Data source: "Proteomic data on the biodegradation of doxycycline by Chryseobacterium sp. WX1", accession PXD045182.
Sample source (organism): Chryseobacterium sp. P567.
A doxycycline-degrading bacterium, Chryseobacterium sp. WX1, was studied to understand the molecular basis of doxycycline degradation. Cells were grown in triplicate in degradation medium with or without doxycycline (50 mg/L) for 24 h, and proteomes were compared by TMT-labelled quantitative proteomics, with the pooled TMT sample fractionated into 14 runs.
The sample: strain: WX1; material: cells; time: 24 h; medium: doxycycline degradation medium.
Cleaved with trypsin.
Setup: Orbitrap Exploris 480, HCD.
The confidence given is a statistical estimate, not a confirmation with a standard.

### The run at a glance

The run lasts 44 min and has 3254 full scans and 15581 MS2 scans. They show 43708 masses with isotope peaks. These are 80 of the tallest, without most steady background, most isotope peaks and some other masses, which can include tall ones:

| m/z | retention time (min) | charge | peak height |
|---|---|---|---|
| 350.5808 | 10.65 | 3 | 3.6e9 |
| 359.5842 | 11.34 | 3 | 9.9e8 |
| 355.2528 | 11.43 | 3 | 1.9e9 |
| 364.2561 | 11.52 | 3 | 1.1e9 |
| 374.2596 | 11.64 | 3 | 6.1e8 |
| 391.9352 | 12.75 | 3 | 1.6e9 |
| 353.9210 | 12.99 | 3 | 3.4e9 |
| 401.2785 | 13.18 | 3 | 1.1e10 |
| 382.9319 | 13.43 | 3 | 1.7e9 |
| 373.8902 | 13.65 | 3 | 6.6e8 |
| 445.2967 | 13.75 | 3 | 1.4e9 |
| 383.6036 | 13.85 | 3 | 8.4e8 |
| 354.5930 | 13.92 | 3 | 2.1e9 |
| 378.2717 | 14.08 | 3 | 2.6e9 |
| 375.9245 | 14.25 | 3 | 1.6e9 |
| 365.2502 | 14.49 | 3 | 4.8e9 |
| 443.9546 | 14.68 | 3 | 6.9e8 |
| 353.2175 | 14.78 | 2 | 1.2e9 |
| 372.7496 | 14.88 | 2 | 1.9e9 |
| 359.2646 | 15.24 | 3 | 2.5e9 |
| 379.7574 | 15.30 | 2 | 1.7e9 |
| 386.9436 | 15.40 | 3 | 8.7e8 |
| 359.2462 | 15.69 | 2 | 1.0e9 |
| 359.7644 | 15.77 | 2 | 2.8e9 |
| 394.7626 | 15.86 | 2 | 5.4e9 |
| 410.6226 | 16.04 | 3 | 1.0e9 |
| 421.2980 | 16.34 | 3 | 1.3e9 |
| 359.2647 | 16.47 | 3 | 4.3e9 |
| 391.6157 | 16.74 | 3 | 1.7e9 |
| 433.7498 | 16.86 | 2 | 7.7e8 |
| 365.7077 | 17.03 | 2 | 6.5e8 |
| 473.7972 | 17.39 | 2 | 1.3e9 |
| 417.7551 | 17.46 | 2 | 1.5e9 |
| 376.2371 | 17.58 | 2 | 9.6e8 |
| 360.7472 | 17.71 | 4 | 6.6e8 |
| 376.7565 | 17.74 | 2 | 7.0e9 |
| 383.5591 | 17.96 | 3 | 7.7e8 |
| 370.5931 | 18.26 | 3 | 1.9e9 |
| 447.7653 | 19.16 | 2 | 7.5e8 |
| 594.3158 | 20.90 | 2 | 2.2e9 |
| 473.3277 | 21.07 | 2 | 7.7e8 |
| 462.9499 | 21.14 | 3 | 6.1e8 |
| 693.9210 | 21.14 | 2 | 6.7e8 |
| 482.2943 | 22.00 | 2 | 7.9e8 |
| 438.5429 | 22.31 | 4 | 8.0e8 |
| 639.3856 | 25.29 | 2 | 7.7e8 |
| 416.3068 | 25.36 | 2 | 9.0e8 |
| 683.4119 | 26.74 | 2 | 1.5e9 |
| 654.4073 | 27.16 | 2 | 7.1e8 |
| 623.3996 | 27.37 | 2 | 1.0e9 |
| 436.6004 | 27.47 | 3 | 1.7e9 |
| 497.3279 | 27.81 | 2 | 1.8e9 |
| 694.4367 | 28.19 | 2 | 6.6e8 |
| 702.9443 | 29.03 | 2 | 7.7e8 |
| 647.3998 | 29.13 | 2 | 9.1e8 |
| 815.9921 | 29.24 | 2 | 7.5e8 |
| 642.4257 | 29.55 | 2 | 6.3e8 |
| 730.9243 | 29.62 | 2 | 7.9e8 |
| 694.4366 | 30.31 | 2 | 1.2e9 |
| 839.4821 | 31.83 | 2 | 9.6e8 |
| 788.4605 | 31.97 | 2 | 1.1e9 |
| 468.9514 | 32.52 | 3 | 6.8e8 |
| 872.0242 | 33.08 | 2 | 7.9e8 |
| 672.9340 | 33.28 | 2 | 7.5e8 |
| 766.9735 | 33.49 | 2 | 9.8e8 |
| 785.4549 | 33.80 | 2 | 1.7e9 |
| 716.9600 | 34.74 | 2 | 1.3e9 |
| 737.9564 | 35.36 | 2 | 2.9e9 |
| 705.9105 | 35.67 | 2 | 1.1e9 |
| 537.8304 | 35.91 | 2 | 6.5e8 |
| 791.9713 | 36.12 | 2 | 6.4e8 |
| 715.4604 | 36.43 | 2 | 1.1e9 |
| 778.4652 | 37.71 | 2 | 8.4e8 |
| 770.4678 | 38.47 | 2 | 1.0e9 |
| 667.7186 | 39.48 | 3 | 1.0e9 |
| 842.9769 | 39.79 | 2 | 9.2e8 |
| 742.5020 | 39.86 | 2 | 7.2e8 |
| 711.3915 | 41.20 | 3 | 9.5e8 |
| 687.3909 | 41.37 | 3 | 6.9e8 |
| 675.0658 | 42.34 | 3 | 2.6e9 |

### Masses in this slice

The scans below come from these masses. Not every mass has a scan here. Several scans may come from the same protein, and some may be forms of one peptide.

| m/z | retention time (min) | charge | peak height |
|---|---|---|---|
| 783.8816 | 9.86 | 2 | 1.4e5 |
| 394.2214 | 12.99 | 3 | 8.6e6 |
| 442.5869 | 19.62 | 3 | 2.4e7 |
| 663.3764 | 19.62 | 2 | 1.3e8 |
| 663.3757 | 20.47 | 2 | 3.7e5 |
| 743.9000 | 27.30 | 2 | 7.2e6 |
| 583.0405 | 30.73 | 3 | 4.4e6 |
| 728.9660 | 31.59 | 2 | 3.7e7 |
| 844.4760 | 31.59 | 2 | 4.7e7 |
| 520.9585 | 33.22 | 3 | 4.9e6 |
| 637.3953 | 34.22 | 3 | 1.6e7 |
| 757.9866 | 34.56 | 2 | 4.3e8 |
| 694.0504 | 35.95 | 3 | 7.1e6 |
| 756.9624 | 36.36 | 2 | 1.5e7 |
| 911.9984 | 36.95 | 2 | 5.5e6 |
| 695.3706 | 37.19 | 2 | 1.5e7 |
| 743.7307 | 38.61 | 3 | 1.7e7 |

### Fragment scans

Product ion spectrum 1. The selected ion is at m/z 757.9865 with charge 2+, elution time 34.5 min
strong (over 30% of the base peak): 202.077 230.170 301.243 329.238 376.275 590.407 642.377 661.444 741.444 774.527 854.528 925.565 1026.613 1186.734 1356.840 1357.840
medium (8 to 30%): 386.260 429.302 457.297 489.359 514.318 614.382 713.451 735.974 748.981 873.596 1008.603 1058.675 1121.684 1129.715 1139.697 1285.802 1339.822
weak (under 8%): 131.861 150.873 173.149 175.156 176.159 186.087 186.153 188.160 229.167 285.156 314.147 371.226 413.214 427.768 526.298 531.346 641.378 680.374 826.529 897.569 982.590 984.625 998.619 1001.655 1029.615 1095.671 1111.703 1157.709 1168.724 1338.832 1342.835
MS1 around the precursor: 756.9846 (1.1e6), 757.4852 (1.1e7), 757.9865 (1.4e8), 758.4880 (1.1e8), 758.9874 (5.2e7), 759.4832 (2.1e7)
Fragment assignments:
mz,ion
376.275,y1 +K[+229.1629]
489.359,y2 +I
590.407,y3 +T
661.444,y4 +A
774.527,y5 +L
873.596,y6 +V
1001.655,y7 +Q
1058.675,y8 +G
1129.715,y9 +A
1186.734,y10 +G
329.238,b1 +[+229.1629]-V
386.260,b2 +G
457.297,b3 +A
514.318,b4 +G
642.377,b5 +Q
741.444,b6 +V
854.528,b7 +L
925.565,b8 +A
1026.613,b9 +T
1139.697,b10 +I
984.625,y7-NH3
1111.703,y9-H2O
1168.724,y10-H2O
1008.603,b9-H2O
1121.684,b10-H2O
301.243,a1
429.302,a3
614.382,a5
713.451,a6
826.529,a7
897.569,a8
998.619,a9
748.981,prec-H2O^2
186.087,int. GQ
285.156,int. GQV
314.147,int. GAGQ
230.170,whole tag
Interpretation: [+229.1629]-VGAGQVLATIK[+229.1629] (very high)

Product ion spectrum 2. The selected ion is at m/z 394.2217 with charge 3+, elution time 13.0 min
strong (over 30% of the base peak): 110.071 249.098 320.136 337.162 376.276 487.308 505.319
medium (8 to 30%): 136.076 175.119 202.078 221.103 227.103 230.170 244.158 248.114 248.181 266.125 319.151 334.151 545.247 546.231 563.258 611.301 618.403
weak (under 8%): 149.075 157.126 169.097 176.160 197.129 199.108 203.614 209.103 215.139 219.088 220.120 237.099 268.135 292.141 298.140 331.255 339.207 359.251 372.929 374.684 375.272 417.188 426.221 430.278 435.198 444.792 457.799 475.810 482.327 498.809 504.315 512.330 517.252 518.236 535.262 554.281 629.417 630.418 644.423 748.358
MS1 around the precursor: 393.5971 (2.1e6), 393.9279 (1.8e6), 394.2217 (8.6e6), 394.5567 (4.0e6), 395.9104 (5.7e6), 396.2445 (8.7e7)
Fragment assignments:
mz,ion
376.276,y1 +K[+229.1629]
505.319,y2 +E
618.403,y3 +I
266.125,b2 +QH
337.162,b3 +A
563.258,b5 +PE
359.251,y1-NH3
487.308,y2-H2O
244.158,y2-H2O^2
248.114,b2-H2O
249.098,b2-NH3
319.151,b3-H2O
320.136,b3-NH3
417.188,b4-NH3
545.247,b5-H2O
546.231,b5-NH3
535.262,a5
169.097,int. AP
199.108,int. PE-CO
209.103,int. HA
227.103,int. PE
298.140,int. APE
435.198,int. HAPE
110.071,immonium H
230.170,whole tag
Interpretation: QHAPEIEK[+229.1629] (very high)

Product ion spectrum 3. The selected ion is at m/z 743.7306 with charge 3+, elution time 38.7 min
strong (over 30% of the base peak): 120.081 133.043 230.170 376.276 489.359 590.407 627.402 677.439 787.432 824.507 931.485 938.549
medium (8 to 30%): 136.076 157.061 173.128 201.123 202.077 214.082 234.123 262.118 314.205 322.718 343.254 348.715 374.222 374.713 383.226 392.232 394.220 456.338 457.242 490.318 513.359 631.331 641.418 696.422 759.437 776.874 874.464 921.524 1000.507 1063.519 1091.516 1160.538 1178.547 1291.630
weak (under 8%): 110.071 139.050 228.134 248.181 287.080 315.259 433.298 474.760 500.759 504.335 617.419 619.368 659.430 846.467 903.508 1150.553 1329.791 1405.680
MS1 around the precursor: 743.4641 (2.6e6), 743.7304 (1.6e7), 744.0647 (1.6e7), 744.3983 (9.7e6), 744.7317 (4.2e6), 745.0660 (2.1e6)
Fragment assignments:
mz,ion
376.276,y1 +K[+229.1629]
489.359,y2 +L
590.407,y3 +T
677.439,y4 +S
824.507,y5 +F
938.549,y6 +N
343.254,b1 +[+229.1629]-L
456.338,b2 +L
513.359,b3 +G
627.402,b4 +N
787.432,b5 +C[+57.0215]
874.464,b6 +S
931.485,b7 +G
1091.516,b8 +C[+57.0215]
1178.547,b9 +S
1291.630,b10 +L
1405.680,b11 +N
659.430,y4-H2O
921.524,y6-NH3
1160.538,b9-H2O
315.259,a1
759.437,a5
846.467,a6
1063.519,a8
1150.553,a9
173.128,int. SL-CO
201.123,int. SL
228.134,int. LN
234.123,int. NF-CO
262.118,int. NF
120.081,immonium F
133.043,immonium C(cam)
230.170,whole tag
Interpretation: [+229.1629]-LLGNC[+57.0215]SGC[+57.0215]SLNFSTLK[+229.1629] (very high)

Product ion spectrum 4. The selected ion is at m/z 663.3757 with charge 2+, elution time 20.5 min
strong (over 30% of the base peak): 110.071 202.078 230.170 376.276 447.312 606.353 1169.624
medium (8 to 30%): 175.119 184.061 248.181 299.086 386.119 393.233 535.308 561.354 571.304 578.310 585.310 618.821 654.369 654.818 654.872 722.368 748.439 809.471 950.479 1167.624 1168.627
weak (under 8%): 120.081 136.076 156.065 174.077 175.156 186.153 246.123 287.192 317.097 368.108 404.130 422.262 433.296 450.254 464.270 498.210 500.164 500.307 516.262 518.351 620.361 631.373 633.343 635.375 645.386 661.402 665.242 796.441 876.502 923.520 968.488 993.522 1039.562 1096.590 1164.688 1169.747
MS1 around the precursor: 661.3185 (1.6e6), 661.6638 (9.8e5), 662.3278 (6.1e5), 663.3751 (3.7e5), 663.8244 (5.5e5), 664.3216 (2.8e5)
Fragment assignments:
mz,ion
376.276,y1 +K[+229.1629]
748.439,y5
876.502,y6 +Q
1039.562,y7 +Y
287.192,b1 +[+229.1629]-G
450.254,b2 +Y
578.310,b3 +Q
722.368,b5 +GS
950.479,b7 +LD
422.262,a2
654.369,prec-H2O^2
136.076,immonium Y
230.170,whole tag
654.872,prec-H2O^2+i
Interpretation: [+229.1629]-GYQGSLDK[+229.1629] (high)

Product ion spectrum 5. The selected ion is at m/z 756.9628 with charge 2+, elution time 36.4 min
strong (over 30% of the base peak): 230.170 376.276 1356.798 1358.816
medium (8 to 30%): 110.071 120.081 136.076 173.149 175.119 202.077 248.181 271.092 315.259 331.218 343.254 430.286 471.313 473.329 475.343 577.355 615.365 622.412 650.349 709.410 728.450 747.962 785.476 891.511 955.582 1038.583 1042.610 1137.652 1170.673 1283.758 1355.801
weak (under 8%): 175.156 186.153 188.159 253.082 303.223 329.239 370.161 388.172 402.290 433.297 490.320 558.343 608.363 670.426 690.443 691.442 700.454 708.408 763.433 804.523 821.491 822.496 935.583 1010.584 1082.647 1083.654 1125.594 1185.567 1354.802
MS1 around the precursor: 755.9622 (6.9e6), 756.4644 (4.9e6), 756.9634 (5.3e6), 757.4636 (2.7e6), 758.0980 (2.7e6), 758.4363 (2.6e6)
Fragment assignments:
mz,ion
376.276,y1 +K[+229.1629]
475.343,y2 +V
622.412,y3 +F
785.476,y4 +Y
955.582,y6 +GI
1042.610,y7 +S
1170.673,y8 +Q
343.254,b1 +[+229.1629]-L
471.313,b2 +Q
558.343,b3 +S
615.365,b4 +G
728.450,b5 +I
891.511,b6 +Y
1038.583,b7 +F
1137.652,b8 +V
315.259,a1
700.454,a5
1010.584,a7
747.962,prec-H2O^2
120.081,immonium F
136.076,immonium Y
230.170,whole tag
Interpretation: [+229.1629]-LQSGIYFVK[+229.1629] (very high)

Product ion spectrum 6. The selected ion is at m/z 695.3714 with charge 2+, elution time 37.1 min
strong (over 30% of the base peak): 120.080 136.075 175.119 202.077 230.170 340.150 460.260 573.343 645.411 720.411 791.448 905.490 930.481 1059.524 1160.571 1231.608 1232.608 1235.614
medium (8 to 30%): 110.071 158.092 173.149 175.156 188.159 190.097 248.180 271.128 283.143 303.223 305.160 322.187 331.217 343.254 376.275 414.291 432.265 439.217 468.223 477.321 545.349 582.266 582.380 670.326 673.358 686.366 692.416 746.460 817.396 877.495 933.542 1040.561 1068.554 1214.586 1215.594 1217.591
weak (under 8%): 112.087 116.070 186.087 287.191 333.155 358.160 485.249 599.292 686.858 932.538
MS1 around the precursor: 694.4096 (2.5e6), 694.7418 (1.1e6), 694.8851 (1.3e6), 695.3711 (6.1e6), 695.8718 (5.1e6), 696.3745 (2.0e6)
Fragment assignments:
mz,ion
175.119,y1 +R
322.187,y2 +F
485.249,y3 +Y
599.292,y4 +N
670.326,y5 +A
817.396,y6 +F
930.481,y7 +L
1059.524,y8 +E
331.217,b1 +[+229.1629]-T
460.260,b2 +E
573.343,b3 +L
720.411,b4 +F
791.448,b5 +A
905.490,b6 +N
1068.554,b7 +Y
158.092,y1-NH3
305.160,y2-NH3
468.223,y3-NH3
582.266,y4-NH3
303.223,a1
432.265,a2
545.349,a3
692.416,a4
877.495,a6
1040.561,a7
686.366,prec-H2O^2
686.858,prec-NH3^2
186.087,int. AN
333.155,int. FAN
112.087,immonium R-NH3
120.080,immonium F
136.075,immonium Y
230.170,whole tag
Interpretation: [+229.1629]-TELFANYFR (moderate); or [+229.1629]-TEIFANYFR (very low)

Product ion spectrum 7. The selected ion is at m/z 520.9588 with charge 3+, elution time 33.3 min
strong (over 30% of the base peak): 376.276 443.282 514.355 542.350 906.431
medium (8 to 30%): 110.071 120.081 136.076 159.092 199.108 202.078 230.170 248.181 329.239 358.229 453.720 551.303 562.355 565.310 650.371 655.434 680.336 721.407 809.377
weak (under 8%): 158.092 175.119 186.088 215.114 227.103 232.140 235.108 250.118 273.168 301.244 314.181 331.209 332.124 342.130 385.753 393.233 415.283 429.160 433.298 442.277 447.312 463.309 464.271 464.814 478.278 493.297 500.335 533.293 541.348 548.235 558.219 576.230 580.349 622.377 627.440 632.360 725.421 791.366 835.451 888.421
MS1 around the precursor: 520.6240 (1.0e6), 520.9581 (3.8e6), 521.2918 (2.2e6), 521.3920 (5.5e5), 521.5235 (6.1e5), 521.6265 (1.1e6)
Fragment assignments:
mz,ion
175.119,y1 +R
232.140,y2 +G
331.209,y3 +V
478.278,y4 +F
565.310,y5 +S
680.336,y6 +D
809.377,y7 +E
906.431,y8 +P
453.720,y8^2
329.239,b1 +[+229.1629]-V
443.282,b2 +N
542.350,b3 +V
655.434,b4 +L
158.092,y1-NH3
215.114,y2-NH3
314.181,y3-NH3
791.366,y7-H2O
888.421,y8-H2O
301.244,a1
415.283,a2
514.355,a3
627.440,a4
199.108,int. PE-CO
227.103,int. PE
235.108,int. SF
342.130,int. PED
429.160,int. PEDS
576.230,int. PEDSF
120.081,immonium F
230.170,whole tag
Interpretation: [+229.1629]-VNVLPEDSFVGR (very high)

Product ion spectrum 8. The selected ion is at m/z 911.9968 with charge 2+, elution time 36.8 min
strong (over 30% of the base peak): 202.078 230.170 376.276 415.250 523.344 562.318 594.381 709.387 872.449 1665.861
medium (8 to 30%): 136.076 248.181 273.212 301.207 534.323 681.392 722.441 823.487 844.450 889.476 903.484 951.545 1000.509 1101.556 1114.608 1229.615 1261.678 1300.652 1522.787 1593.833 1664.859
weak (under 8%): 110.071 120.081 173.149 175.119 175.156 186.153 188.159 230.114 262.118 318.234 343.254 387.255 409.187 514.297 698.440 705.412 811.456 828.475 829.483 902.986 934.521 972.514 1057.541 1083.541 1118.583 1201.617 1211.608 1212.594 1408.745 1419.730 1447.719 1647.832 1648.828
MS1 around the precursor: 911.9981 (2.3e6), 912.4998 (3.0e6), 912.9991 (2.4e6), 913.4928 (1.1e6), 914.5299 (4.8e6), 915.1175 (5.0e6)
Fragment assignments:
mz,ion
376.276,y1 +K[+229.1629]
523.344,y2 +F
594.381,y3 +A
722.441,y4 +Q
823.487,y5 +T
951.545,y6 +Q
1114.608,y7 +Y
1261.678,y8 +F
1408.745,y9 +F
1522.787,y10 +N
301.207,b1 +[+229.1629]-A
415.250,b2 +N
562.318,b3 +F
709.387,b4 +F
872.449,b5 +Y
1000.509,b6 +Q
1101.556,b7 +T
1229.615,b8 +Q
1300.652,b9 +A
1447.719,b10 +F
705.412,y4-NH3
934.521,y6-NH3
1083.541,b7-H2O
1211.608,b8-H2O
1212.594,b8-NH3
273.212,a1
387.255,a2
534.323,a3
681.392,a4
844.450,a5
972.514,a6
1201.617,a8
1419.730,a10
902.986,prec-H2O^2
903.484,prec-NH3^2
230.114,int. QT
262.118,int. NF
409.187,int. NFF
120.081,immonium F
136.076,immonium Y
230.170,whole tag
Interpretation: [+229.1629]-ANFFYQTQAFK[+229.1629] (very high)

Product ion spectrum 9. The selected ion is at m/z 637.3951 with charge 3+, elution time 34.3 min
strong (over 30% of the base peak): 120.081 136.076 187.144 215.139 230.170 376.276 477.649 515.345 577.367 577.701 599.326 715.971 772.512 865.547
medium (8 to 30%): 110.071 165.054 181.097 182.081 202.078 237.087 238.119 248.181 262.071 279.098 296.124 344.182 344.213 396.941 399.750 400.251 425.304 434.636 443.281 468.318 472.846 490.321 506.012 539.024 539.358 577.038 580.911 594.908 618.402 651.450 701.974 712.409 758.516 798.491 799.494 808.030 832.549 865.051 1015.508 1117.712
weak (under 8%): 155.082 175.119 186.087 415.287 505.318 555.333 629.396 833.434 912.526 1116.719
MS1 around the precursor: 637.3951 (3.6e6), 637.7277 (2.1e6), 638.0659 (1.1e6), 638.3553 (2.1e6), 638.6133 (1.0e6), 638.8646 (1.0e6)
Fragment assignments:
mz,ion
182.081,y1 +Y
296.124,y2 +N
472.846,b2^2 +[+229.1629]-K[+229.1629]K[+229.1629]
594.908,b4^2 +PF
651.450,b5^2 +I
715.971,b6^2 +E
772.512,b7^2 +L
808.030,b8^2 +A
865.051,b9^2 +N
279.098,y2-NH3
120.081,immonium F
136.076,immonium Y
230.170,whole tag
Interpretation: [+229.1629]-K[+229.1629]K[+229.1629]PFIELANY (very high)

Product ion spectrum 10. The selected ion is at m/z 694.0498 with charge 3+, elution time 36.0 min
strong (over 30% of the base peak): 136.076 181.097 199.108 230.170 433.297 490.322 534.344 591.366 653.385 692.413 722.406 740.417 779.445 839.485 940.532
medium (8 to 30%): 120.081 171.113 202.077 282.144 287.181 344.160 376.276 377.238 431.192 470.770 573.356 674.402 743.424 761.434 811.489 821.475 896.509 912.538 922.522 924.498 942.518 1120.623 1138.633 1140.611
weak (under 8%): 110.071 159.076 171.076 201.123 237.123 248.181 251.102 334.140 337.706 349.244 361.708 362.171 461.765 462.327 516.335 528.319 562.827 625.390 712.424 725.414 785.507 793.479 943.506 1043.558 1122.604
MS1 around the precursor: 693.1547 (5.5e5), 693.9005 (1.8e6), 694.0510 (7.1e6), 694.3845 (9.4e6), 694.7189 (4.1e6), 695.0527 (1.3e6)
Fragment assignments:
mz,ion
376.276,y1 +K[+229.1629]
433.297,y2 +G
534.344,y3 +T
591.366,y4 +G
692.413,y5 +T
779.445,y6 +S
1043.558,y8 +TY
1140.611,y9 +P
377.238,b1 +[+229.1629]-F
490.322,b2 +L
653.385,b3 +Y
740.417,b4 +S
839.485,b5 +V
940.532,b6 +T
1138.633,b8 +PT
516.335,y3-H2O
573.356,y4-H2O
287.181,y4-H2O^2
674.402,y5-H2O
337.706,y5-H2O^2
761.434,y6-H2O
924.498,y7-H2O
1122.604,y9-H2O
722.406,b4-H2O
821.475,b5-H2O
922.522,b6-H2O
1120.623,b8-H2O
349.244,a1
462.327,a2
625.390,a3
712.424,a4
811.489,a5
912.538,a6
159.076,int. TG
171.113,int. TP-CO
181.097,int. TP-H2O
199.108,int. TP
201.123,int. VT
251.102,int. YS
344.160,int. PTY-H2O
362.171,int. PTY
120.081,immonium F
136.076,immonium Y
230.170,whole tag
Interpretation: [+229.1629]-FLYSVTPTYSTGTGK[+229.1629] (very high)

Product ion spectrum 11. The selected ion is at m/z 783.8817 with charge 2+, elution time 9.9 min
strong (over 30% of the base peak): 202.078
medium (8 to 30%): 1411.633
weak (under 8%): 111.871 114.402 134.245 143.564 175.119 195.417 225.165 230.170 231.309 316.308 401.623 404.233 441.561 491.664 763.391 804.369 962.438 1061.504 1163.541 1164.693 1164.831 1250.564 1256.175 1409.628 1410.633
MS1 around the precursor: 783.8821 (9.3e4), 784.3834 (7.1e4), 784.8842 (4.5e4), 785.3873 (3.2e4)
Fragment assignments: nothing assigned
Interpretation: none found

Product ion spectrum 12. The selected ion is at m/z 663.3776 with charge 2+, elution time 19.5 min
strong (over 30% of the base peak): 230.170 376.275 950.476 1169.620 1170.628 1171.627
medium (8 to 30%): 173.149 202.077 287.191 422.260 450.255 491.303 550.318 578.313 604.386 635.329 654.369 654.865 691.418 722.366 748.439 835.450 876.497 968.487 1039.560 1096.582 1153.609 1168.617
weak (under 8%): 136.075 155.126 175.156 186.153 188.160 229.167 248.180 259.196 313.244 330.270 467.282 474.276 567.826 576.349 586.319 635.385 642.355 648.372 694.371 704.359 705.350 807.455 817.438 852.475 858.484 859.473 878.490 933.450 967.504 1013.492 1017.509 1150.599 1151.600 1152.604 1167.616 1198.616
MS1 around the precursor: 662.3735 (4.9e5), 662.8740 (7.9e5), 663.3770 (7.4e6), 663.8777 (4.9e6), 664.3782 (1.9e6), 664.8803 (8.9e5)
Same precursor as scan 4. Recurring here: that scan's b2, b3, b5, b7, y1, y5, y6 and y7.
Fragment assignments:
mz,ion
376.275,y1 +K[+229.1629]
491.303,y2 +D
604.386,y3 +L
691.418,y4 +S
748.439,y5 +G
876.497,y6 +Q
1039.560,y7 +Y
287.191,b1 +[+229.1629]-G
450.255,b2 +Y
578.313,b3 +Q
635.329,b4 +G
722.366,b5 +S
835.450,b6 +L
950.476,b7 +D
474.276,y2-NH3
858.484,y6-H2O
859.473,y6-NH3
704.359,b5-H2O
817.438,b6-H2O
933.450,b7-NH3
259.196,a1
422.260,a2
550.318,a3
694.371,a5
807.455,a6
654.369,prec-H2O^2
654.865,prec-NH3^2
136.075,immonium Y
230.170,whole tag
Interpretation: [+229.1629]-GYQGSLDK[+229.1629] (very high)

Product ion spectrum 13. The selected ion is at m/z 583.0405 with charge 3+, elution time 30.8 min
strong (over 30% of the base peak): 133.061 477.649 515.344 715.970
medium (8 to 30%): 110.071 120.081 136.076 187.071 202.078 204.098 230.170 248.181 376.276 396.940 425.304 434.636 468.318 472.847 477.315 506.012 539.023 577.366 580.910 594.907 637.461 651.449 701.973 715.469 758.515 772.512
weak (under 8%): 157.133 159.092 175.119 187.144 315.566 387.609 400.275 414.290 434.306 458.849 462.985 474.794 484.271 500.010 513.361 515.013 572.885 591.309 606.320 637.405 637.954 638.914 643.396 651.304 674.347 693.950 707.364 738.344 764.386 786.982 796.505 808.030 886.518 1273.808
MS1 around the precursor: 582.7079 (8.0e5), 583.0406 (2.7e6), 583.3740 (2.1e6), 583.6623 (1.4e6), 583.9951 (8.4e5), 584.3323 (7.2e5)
Against scan 9, the neutral mass is about 163.06 Da lighter. The peaks in common include scan 9's b2^2, b4^2, b5^2, b6^2, b7^2 and b8^2. Moved by the same mass: that scan's y2 to 133.061 (y1 here).
Fragment assignments:
mz,ion
133.061,y1 +N
204.098,y2 +A
472.847,b2^2 +[+229.1629]-K[+229.1629]K[+229.1629]
594.907,b4^2 +PF
651.449,b5^2 +I
715.970,b6^2 +E
772.512,b7^2 +L
808.030,b8^2 +A
187.071,y2-NH3
577.366,prec-NH3^3
715.469,int. K[+229.1629]PFI
120.081,immonium F
230.170,whole tag
Interpretation: [+229.1629]-K[+229.1629]K[+229.1629]PFIELAN (very high)

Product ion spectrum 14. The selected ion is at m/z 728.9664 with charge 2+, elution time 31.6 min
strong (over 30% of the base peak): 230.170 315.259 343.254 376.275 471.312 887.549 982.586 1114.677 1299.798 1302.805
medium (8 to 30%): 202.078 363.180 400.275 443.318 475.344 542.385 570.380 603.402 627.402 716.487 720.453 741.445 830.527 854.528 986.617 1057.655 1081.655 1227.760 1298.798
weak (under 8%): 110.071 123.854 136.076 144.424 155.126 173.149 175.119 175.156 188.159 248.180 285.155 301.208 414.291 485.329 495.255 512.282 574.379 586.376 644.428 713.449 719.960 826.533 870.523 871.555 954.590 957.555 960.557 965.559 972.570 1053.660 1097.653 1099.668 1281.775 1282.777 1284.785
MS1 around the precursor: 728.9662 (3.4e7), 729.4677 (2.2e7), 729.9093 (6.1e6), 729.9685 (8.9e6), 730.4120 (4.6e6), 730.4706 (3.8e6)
Fragment assignments:
mz,ion
376.275,y1 +K[+229.1629]
475.344,y2 +V
603.402,y3 +Q
716.487,y4 +L
830.527,y5 +N
887.549,y6 +G
986.617,y7 +V
1057.655,y8 +A
1114.677,y9 +G
343.254,b1 +[+229.1629]-I
400.275,b2 +G
471.312,b3 +A
570.380,b4 +V
627.402,b5 +G
741.445,b6 +N
854.528,b7 +L
982.586,b8 +Q
1081.655,b9 +V
586.376,y3-NH3
870.523,y6-NH3
1097.653,y9-NH3
965.559,b8-NH3
315.259,a1
443.318,a3
542.385,a4
713.449,a6
826.533,a7
954.590,a8
1053.660,a9
719.960,prec-H2O^2
720.453,prec-NH3^2
285.155,int. GNL
230.170,whole tag
Interpretation: [+229.1629]-IGAVGNLQVK[+229.1629] (very high)

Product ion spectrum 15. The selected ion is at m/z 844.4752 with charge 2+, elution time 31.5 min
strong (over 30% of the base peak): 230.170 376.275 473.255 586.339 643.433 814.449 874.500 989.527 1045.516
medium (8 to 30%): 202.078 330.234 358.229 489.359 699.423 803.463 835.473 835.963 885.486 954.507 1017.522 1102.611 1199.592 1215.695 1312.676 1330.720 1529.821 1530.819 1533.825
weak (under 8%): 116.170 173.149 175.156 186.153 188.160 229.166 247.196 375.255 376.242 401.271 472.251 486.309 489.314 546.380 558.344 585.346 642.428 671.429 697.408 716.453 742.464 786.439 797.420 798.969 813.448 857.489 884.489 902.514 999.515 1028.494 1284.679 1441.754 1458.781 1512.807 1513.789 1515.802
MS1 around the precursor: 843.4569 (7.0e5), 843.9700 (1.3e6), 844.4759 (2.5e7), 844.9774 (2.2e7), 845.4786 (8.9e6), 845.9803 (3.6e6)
Fragment assignments:
mz,ion
376.275,y1 +K[+229.1629]
489.359,y2 +L
546.380,y3 +G
643.433,y4 +P
803.463,y5 +C[+57.0215]
874.500,y6 +A
989.527,y7 +D
1102.611,y8 +I
1215.695,y9 +L
1330.720,y10 +D
358.229,b1 +[+229.1629]-Q
473.255,b2 +D
586.339,b3 +L
699.423,b4 +I
814.449,b5 +D
885.486,b6 +A
1045.516,b7 +C[+57.0215]
1199.592,b9 +PG
1312.676,b10 +L
786.439,y5-NH3
797.420,b5-NH3
1028.494,b7-NH3
330.234,a1
558.344,a3
671.429,a4
857.489,a6
1017.522,a7
1284.679,a10
835.473,prec-H2O^2
835.963,prec-NH3^2
230.170,whole tag
Interpretation: [+229.1629]-QDLIDAC[+57.0215]PGLK[+229.1629] (very high)

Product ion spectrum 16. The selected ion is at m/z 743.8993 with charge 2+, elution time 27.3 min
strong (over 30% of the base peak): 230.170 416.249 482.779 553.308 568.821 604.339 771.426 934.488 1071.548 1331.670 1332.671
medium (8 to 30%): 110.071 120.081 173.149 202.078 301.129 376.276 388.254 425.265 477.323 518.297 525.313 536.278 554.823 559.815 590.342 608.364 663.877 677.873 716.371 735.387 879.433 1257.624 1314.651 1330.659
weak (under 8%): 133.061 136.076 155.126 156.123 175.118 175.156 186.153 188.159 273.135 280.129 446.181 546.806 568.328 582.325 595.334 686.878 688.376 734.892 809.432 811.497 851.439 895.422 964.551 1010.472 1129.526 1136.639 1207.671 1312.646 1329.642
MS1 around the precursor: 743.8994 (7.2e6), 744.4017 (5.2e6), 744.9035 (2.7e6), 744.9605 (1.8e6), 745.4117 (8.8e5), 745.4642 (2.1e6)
Fragment assignments:
mz,ion
376.276,y1 +K[+229.1629]
477.323,y2 +T
608.364,y3 +M
771.426,y4 +Y
934.488,y5 +Y
1071.548,y6 +H
536.278,y6^2
416.249,b1 +[+229.1629]-W
553.308,b2 +H
716.371,b3 +Y
879.433,b4 +Y
1010.472,b5 +M
388.254,a1
525.313,a2
688.376,a3
851.439,a4
734.892,prec-H2O^2
735.387,prec-NH3^2
273.135,int. HY-CO
301.129,int. HY
110.071,immonium H
136.076,immonium Y
230.170,whole tag
Interpretation: [+229.1629]-WHYYMTK[+229.1629] (very high)

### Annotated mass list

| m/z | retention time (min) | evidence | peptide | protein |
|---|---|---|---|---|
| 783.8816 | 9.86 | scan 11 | unassigned | - |
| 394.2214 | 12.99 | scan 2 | QHAPEIEK[+229.1629] | NifU family protein (A0A0N1KRZ3) |
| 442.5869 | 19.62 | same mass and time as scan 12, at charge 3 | [+229.1629]-GYQGSLDK[+229.1629] | T9SS type A sorting domain-containing protein (A0A411DLX3) |
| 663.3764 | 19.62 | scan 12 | [+229.1629]-GYQGSLDK[+229.1629] | T9SS type A sorting domain-containing protein (A0A411DLX3) |
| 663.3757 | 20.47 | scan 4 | [+229.1629]-GYQGSLDK[+229.1629] | T9SS type A sorting domain-containing protein (A0A411DLX3) |
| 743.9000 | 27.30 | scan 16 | [+229.1629]-WHYYMTK[+229.1629] | T9SS type A sorting domain-containing protein (A0A411DLX3) |
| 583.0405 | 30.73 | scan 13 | [+229.1629]-K[+229.1629]K[+229.1629]PFIELAN | Polyprenyl synthetase family protein (A0A411DR19) |
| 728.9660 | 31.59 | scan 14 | [+229.1629]-IGAVGNLQVK[+229.1629] | Porin (A0A411DR30) |
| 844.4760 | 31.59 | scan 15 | [+229.1629]-QDLIDAC[+57.0215]PGLK[+229.1629] | 3-phosphoglycerate dehydrogenase (A0A411DT63) |
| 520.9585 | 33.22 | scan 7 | [+229.1629]-VNVLPEDSFVGR | Efflux RND transporter periplasmic adaptor subunit (A0A411DQB9) |
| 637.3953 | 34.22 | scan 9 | [+229.1629]-K[+229.1629]K[+229.1629]PFIELANY | Polyprenyl synthetase family protein (A0A411DR19) |
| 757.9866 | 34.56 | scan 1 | [+229.1629]-VGAGQVLATIK[+229.1629] | Efflux RND transporter periplasmic adaptor subunit (A0A411DQB9) |
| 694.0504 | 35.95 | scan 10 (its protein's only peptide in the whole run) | [+229.1629]-FLYSVTPTYSTGTGK[+229.1629] | Aminopeptidase (A0A411DTV5) (rests on one peptide) |
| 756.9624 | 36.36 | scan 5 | [+229.1629]-LQSGIYFVK[+229.1629] | T9SS type A sorting domain-containing protein (A0A411DLX3) |
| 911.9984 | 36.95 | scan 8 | [+229.1629]-ANFFYQTQAFK[+229.1629] | Porin (A0A411DR30) |
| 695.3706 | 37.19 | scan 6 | [+229.1629]-TELFANYFR (I or L uncertain) | Porin (A0A411DR30) |
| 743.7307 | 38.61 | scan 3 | [+229.1629]-LLGNC[+57.0215]SGC[+57.0215]SLNFSTLK[+229.1629] | NifU family protein (A0A0N1KRZ3) |

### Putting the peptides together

- Scans 1 and 7: 2 peptides of Efflux RND transporter periplasmic adaptor subunit (EU348_15830, A0A411DQB9, Chryseobacterium indologenes). These scans cover residues 92-102 and 225-236 of its 353 residues.
- Scans 2 and 3: 2 peptides of NifU family protein (AOB46_17675, A0A0N1KRZ3, Chryseobacterium indologenes). These scans cover residues 46-61 and 70-77 of its 82 residues.
- Scans 4, 5, 12 and 16: 3 peptides of T9SS type A sorting domain-containing protein (EU348_09295, A0A411DLX3, Chryseobacterium indologenes). These scans cover residues 37-44, 128-134 and 577-585 of its 600 residues.
- Scans 6, 8 and 14: 3 peptides of Porin (EU348_17220, A0A411DR30, Chryseobacterium indologenes). These scans cover residues 368-377, 467-475 and 538-548 of its 645 residues.
- Scans 9 and 13: 2 peptides of Polyprenyl synthetase family protein (EU348_16945, A0A411DR19, Chryseobacterium indologenes). These scans cover residues 308-317 of its 323 residues.